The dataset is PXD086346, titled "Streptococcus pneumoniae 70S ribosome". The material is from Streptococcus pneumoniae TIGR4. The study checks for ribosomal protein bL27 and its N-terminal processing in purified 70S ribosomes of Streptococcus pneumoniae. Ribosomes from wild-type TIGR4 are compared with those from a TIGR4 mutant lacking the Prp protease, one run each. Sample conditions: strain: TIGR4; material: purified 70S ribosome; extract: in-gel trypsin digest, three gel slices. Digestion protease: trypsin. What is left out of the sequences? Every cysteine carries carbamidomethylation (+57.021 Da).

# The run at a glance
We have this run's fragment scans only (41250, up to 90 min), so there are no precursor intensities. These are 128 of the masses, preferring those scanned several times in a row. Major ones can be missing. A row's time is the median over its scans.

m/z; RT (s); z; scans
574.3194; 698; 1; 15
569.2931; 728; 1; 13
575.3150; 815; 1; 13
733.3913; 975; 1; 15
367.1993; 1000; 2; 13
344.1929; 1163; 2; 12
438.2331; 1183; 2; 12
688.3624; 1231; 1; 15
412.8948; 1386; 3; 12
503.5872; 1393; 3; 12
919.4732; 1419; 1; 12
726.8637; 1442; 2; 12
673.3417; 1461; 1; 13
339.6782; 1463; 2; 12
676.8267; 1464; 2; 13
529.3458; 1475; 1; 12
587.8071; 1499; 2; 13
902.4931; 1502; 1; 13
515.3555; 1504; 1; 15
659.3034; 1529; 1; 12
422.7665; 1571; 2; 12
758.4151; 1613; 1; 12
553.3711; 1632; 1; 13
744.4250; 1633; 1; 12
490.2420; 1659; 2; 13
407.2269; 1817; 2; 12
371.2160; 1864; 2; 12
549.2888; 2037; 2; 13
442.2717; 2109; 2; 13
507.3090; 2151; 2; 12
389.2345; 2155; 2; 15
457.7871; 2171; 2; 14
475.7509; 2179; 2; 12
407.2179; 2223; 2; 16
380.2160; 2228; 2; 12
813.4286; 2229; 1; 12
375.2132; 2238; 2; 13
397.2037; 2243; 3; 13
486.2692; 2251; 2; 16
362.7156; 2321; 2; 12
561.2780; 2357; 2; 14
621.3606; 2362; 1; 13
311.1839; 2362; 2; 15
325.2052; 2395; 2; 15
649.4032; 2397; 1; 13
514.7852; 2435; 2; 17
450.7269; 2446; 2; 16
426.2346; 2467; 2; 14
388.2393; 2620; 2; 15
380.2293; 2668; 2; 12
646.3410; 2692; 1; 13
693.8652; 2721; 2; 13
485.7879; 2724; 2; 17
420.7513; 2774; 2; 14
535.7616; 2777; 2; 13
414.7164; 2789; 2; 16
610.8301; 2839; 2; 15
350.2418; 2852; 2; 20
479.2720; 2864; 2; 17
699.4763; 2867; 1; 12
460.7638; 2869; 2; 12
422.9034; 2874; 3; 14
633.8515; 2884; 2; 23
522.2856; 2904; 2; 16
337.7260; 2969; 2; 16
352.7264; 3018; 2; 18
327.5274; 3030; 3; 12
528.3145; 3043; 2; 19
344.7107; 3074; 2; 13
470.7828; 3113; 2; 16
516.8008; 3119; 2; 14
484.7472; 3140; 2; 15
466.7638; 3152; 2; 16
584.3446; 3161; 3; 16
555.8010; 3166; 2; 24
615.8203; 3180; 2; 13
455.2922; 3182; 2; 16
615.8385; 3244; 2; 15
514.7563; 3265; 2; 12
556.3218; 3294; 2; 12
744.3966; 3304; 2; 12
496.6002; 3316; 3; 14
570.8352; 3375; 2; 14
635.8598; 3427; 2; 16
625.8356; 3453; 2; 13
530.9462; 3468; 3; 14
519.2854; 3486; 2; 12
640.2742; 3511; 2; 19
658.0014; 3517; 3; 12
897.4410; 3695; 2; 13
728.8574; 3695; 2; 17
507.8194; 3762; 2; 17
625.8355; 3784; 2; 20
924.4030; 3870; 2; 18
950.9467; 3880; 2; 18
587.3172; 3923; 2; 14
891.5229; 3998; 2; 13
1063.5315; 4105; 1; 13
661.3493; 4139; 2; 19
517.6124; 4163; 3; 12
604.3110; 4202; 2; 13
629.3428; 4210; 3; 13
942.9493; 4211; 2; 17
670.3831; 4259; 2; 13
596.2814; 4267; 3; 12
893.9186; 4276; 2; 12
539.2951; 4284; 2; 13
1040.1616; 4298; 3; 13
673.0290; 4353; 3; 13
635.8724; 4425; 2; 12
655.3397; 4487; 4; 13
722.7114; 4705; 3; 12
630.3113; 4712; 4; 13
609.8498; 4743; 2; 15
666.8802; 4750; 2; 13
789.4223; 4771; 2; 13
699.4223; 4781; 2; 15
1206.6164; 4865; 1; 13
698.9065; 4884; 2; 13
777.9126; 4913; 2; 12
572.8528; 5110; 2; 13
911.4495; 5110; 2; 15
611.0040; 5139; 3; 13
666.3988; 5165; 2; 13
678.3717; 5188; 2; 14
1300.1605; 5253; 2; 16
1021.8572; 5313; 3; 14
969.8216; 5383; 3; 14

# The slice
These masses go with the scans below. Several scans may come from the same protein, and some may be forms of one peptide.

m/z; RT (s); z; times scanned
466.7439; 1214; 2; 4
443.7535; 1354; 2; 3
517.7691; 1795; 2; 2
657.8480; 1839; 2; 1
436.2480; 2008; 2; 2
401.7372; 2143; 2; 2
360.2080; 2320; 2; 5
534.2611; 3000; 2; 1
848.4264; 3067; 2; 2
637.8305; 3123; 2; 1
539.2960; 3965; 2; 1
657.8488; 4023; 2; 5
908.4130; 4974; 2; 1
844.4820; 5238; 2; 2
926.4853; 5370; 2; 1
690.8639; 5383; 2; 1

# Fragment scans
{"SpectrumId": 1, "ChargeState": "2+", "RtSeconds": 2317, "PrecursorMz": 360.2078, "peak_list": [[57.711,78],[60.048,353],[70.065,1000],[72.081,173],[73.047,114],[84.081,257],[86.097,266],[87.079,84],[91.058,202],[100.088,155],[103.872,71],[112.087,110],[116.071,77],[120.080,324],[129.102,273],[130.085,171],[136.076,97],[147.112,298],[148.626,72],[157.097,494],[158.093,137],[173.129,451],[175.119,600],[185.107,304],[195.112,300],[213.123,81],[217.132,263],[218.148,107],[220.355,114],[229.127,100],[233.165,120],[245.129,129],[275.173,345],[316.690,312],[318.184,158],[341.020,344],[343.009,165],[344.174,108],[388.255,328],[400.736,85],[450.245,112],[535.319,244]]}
Proposed peptide: SPFLGAK [99%]
Fragment matches: 147.11: y1, 218.15: y2, 275.17: y3, 388.26: y4, 535.32: y5, 316.69: y6(2+), 129.10: y1-18, 130.09: y1-17, 157.10: a2, 217.13: int(PF-28), 245.13: int(PF), 70.07: imm. P, 84.08: imm. K-17, 86.10: imm. L/I, 120.08: imm. F

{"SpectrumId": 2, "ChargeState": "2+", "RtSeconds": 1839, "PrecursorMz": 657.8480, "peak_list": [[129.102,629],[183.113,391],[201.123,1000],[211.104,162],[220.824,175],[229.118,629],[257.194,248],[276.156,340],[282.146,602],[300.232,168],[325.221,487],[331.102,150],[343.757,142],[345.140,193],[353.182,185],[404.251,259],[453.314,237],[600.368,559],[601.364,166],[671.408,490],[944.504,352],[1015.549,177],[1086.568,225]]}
Proposed peptide: EVAASADAPVKKE [99%]
Fragment matches: 276.16: y2, 404.25: y3, 600.37: y5, 671.41: y6, 944.50: y9, 1015.55: y10, 1086.57: y11, 229.12: b2, 211.10: b2-18, 282.15: b3-18, 353.18: b4-18, 201.12: a2, 325.22: int(PVK), 345.14: int(ASAD)

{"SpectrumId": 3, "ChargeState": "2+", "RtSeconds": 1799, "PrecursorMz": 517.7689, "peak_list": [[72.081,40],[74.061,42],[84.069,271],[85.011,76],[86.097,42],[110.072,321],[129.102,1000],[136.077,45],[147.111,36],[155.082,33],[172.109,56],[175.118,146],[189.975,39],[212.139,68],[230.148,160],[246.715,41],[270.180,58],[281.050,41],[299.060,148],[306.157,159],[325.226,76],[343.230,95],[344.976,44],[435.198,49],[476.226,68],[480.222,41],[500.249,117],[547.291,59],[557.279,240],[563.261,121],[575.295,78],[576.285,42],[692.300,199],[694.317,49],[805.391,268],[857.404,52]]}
Proposed peptide: TKLEQEMR [99%]
Fragment matches: 175.12: y1, 306.16: y2, 435.20: y3, 563.26: y4, 692.30: y5, 805.39: y6, 230.15: b2, 343.23: b3, 212.14: b2-18, 325.23: b3-18, 74.06: a1, 86.10: imm. L/I

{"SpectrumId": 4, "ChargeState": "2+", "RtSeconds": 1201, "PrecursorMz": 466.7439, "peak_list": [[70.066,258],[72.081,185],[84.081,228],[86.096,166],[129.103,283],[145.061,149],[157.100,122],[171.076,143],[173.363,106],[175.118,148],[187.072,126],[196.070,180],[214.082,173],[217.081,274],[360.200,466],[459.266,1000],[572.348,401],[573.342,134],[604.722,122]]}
Proposed peptide: GSSEIVANR [99%]
Fragment matches: 175.12: y1, 360.20: y3, 459.27: y4, 572.35: y5, 145.06: b2, 214.08: b3-18, 217.08: int(SE), 72.08: imm. V, 86.10: imm. L/I

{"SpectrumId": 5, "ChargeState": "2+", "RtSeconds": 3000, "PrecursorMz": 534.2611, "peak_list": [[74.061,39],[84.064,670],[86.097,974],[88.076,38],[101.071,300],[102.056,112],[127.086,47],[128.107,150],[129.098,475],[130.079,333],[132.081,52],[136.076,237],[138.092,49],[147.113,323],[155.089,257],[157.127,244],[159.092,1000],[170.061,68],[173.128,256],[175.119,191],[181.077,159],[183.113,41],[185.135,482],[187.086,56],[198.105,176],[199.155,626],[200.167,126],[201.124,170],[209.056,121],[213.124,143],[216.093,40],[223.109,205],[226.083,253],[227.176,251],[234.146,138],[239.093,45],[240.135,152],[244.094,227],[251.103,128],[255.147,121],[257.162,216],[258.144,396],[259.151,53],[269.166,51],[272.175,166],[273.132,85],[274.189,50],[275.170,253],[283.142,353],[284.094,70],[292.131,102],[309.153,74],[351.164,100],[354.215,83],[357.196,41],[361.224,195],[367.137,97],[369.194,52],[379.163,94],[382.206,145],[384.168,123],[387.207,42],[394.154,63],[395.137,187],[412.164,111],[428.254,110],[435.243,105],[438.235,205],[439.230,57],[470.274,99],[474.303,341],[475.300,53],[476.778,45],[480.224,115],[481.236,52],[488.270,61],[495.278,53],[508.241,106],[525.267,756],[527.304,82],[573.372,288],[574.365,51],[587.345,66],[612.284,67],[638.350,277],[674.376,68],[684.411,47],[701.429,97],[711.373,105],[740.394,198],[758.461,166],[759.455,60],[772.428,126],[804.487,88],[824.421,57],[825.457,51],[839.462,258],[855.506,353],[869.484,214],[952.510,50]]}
Proposed peptide: ENWISYQK [99%]
Fragment matches: 147.11: y1, 275.17: y2, 438.24: y3, 525.27: y4, 638.35: y5, 824.42: y6, 244.09: b2, 257.16: y2-18, 258.14: y2-17, 508.24: y4-17, 226.08: b2-18, 412.16: b3-18, 612.28: b5-18, 102.06: a1, 379.16: int(SYQ), 86.10: imm. L/I, 101.07: imm. Q, 136.08: imm. Y, 159.09: imm. W

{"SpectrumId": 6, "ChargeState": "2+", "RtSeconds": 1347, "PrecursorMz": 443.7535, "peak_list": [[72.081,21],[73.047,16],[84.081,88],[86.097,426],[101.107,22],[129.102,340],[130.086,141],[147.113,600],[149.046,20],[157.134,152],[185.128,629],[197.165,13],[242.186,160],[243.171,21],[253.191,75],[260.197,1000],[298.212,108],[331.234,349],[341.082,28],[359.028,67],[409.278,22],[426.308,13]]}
Proposed peptide: unidentified

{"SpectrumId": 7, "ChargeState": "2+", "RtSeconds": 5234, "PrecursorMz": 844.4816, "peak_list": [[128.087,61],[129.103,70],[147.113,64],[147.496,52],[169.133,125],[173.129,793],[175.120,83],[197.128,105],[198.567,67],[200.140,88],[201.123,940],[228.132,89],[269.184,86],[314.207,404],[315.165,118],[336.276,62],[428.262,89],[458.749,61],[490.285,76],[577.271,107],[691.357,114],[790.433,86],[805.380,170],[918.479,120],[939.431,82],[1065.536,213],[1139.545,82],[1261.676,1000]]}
Proposed peptide: TVLLPVFQVQMVASR [99%]
Fragment matches: 175.12: y1, 691.36: y6, 790.43: y7, 918.48: y8, 1065.54: y9, 1261.68: y11, 201.12: b2, 314.21: b3, 173.13: a2, 169.13: int(PV-28), 197.13: int(PV)

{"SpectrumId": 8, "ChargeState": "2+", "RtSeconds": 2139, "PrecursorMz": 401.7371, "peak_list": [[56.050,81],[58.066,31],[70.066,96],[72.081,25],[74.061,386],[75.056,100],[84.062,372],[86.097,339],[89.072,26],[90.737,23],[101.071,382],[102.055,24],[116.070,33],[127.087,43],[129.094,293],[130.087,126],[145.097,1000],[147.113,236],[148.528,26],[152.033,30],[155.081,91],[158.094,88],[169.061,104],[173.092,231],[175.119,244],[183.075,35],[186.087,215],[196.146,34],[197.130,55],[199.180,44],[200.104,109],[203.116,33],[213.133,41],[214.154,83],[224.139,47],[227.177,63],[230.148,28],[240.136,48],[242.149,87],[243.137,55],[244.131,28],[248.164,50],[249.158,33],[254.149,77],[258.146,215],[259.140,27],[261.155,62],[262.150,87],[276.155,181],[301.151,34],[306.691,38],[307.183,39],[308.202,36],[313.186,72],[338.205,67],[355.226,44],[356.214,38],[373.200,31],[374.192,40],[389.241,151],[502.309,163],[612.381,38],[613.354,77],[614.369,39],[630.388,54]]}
Proposed peptide: TAQLLEK [95%]
Fragment matches: 147.11: y1, 276.16: y2, 389.24: y3, 630.39: y5, 173.09: b2, 301.15: b3, 130.09: y1-17, 258.15: y2-18, 613.35: y5-17, 306.69: y5-18(2+), 307.18: y5-17(2+), 155.08: b2-18, 74.06: a1, 145.10: a2, 199.18: int(LL-28), 200.10: int(AQ), 214.15: int(QL-28), 227.18: int(LL), 242.15: int(QL), 243.14: int(LE), 313.19: int(AQL), 86.10: imm. L/I, 101.07: imm. Q, 102.06: imm. E

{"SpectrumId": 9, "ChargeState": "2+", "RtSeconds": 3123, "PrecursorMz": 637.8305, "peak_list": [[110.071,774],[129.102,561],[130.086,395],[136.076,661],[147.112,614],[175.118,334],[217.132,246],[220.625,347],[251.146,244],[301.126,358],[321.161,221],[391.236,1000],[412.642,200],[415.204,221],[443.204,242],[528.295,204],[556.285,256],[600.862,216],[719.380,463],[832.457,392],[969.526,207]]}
Proposed peptide: AAYHLAQEPFK [99%]
Fragment matches: 147.11: y1, 391.24: y3, 719.38: y6, 832.46: y7, 969.53: y8, 443.20: b4, 556.29: b5, 129.10: y1-18, 130.09: y1-17, 528.30: a5, 110.07: imm. H, 136.08: imm. Y

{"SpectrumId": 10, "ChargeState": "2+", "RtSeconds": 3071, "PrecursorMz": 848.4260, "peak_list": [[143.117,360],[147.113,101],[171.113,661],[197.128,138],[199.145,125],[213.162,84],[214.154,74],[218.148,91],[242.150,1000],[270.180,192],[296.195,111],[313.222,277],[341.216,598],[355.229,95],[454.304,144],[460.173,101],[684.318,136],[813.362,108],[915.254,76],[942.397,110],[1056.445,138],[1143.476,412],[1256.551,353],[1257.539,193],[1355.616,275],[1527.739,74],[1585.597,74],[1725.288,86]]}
Proposed peptide: VAAVVLSNEESSEYAK [99%]
Fragment matches: 147.11: y1, 218.15: y2, 684.32: y6, 813.36: y7, 942.40: y8, 1056.45: y9, 1143.48: y10, 1256.55: y11, 1355.62: y12, 171.11: b2, 242.15: b3, 341.22: b4, 143.12: a2, 214.15: a3, 313.22: a4, 199.15: int(VV), 270.18: int(AVV)

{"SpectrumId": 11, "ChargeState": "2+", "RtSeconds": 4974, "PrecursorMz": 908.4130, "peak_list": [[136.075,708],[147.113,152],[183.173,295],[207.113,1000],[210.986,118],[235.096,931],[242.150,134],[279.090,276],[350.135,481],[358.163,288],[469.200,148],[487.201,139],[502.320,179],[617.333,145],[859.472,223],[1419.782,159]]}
Proposed peptide: AYDFSDEEIEDLLEK [90%]
Fragment matches: 147.11: y1, 502.32: y4, 859.47: y7, 350.14: b3, 207.11: a2, 358.16: int(IED), 487.20: int(DEEI), 136.08: imm. Y

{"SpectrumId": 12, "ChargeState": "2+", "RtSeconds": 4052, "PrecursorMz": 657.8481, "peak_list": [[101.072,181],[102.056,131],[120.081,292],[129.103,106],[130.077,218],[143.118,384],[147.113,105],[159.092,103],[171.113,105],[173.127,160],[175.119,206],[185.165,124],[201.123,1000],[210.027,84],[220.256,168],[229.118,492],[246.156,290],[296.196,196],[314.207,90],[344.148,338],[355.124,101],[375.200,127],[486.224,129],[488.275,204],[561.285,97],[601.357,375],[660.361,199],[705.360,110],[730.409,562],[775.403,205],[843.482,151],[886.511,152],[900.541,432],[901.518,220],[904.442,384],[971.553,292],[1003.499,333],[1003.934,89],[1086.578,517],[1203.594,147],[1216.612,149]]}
Proposed peptide: VEDAGLEILEAR [99%]
Fragment matches: 175.12: y1, 246.16: y2, 375.20: y3, 488.28: y4, 601.36: y5, 730.41: y6, 843.48: y7, 971.55: y9, 1086.58: y10, 229.12: b2, 344.15: b3, 201.12: a2, 143.12: int(GL-28), 171.11: int(GL), 102.06: imm. E

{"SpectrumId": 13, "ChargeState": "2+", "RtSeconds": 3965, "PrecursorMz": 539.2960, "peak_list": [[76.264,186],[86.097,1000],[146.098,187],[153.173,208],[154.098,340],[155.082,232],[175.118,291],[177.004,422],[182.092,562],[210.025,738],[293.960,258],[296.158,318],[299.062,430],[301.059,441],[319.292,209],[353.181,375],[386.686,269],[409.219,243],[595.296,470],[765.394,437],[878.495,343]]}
Proposed peptide: QALGLWYAR [99%]
Fragment matches: 175.12: y1, 409.22: y3, 595.30: y4, 765.39: y6, 878.50: y7, 182.09: b2-18, 296.16: b3-17, 353.18: b4-17, 86.10: imm. L/I

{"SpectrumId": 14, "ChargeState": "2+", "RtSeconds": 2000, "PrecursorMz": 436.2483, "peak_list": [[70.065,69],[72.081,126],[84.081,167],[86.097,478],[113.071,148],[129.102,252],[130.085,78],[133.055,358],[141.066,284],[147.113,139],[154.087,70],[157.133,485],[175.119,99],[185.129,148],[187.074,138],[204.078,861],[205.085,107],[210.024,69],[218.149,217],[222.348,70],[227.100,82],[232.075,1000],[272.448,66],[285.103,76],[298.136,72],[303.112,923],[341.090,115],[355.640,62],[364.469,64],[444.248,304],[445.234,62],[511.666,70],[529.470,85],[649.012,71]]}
Proposed peptide: ALSGVPEAK [75%]
Fragment matches: 147.11: y1, 218.15: y2, 444.25: y4, 185.13: b2, 129.10: y1-18, 130.09: y1-17, 157.13: a2, 70.07: imm. P, 72.08: imm. V, 84.08: imm. K-17, 86.10: imm. L/I

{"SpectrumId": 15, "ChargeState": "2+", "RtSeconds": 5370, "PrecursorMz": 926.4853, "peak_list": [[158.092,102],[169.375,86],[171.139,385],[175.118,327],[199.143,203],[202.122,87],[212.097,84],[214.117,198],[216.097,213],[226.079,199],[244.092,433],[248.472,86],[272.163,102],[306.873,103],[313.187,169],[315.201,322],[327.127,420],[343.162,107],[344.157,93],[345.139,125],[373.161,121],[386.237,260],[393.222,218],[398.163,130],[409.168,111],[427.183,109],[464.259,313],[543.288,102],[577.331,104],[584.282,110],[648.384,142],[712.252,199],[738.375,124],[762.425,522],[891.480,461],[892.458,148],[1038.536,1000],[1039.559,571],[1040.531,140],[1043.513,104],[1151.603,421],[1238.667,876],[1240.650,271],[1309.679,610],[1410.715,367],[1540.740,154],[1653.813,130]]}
Proposed peptide: VVNETASLFENALAFAR [99%]
Fragment matches: 175.12: y1, 393.22: y3, 464.26: y4, 648.38: y6, 762.43: y7, 891.48: y8, 1038.54: y9, 1151.60: y10, 1238.67: y11, 1309.68: y12, 1410.72: y13, 1653.81: y15, 199.14: b2, 313.19: b3, 543.29: b5, 158.09: y1-17, 214.12: int(VN), 216.10: int(NE-28), 226.08: int(NE-18), 244.09: int(NE), 327.13: int(NET-18), 343.16: int(VNE), 345.14: int(NET)

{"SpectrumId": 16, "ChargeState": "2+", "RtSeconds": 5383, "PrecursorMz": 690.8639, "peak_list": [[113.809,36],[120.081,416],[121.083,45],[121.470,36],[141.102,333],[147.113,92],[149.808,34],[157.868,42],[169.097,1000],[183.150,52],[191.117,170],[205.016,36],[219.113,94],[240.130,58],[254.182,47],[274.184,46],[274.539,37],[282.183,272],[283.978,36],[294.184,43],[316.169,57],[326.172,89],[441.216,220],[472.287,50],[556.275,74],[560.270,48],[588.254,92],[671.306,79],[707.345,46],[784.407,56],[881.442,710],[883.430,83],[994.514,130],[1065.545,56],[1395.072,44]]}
Proposed peptide: FAPALPLDDFFK [99%]
Fragment matches: 147.11: y1, 294.18: y2, 556.28: y4, 671.31: y5, 881.44: y7, 441.22: y7(2+), 994.51: y8, 1065.55: y9, 219.11: b2, 316.17: b3, 191.12: a2, 141.10: int(AP-28), 169.10: int(AP), 282.18: int(PAL), 326.17: int(PLD), 120.08: imm. F, 121.08: imm. F+i

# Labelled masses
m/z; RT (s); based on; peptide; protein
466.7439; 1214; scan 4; GSSEIVANR; Band 7 domain-containing protein (A0A0H2US28)
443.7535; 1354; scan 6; not assigned; -
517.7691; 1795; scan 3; TKLEQEMR; yidC2
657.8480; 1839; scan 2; EVAASADAPVKKE; DUF4231 domain-containing protein (A0A0H2URJ8)
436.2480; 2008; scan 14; ALSGVPEAK (uncertain); pepO, if the peptide is right
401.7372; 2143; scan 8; TAQLLEK; DUF4231 domain-containing protein (A0A0H2URJ8)
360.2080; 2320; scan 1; SPFLGAK; Band 7 domain-containing protein (A0A0H2US28)
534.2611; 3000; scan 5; ENWISYQK; DUF4231 domain-containing protein (A0A0H2URJ8)
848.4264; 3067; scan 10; VAAVVLSNEESSEYAK; pepO
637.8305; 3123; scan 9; AAYHLAQEPFK; pepO
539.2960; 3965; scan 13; QALGLWYAR; pepO
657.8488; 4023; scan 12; VEDAGLEILEAR; Band 7 domain-containing protein (A0A0H2US28)
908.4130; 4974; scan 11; AYDFSDEEIEDLLEK; pepO
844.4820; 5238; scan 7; TVLLPVFQVQMVASR; yidC2
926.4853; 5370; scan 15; VVNETASLFENALAFAR; pepO
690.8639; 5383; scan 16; FAPALPLDDFFK; pepO

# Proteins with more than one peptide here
- Scans 1, 4 and 12: 3 peptides of Band 7 domain-containing protein (SP_2132, A0A0H2US28). These scans cover residues 113-119, 222-230 and 239-250 of its 335 residues.
- Scans 2, 5 and 8: 3 peptides of DUF4231 domain-containing protein (SP_1926, A0A0H2URJ8). These scans cover residues 88-102 and 146-158 of its 158 residues.
- Scans 3 and 7: 2 peptides of Membrane protein insertase YidC 2 (yidC2, Q97NI6). These scans cover residues 71-85 and 110-117 of its 274 residues.
- Scans 9, 10, 11, 13, 15 and 16: 6 peptides of Endopeptidase O (pepO, A0A0H2UR08). These scans cover residues 173-187, 195-210, 223-234, 310-329 and 394-410 of its 630 residues. Scan 14 may belong here too.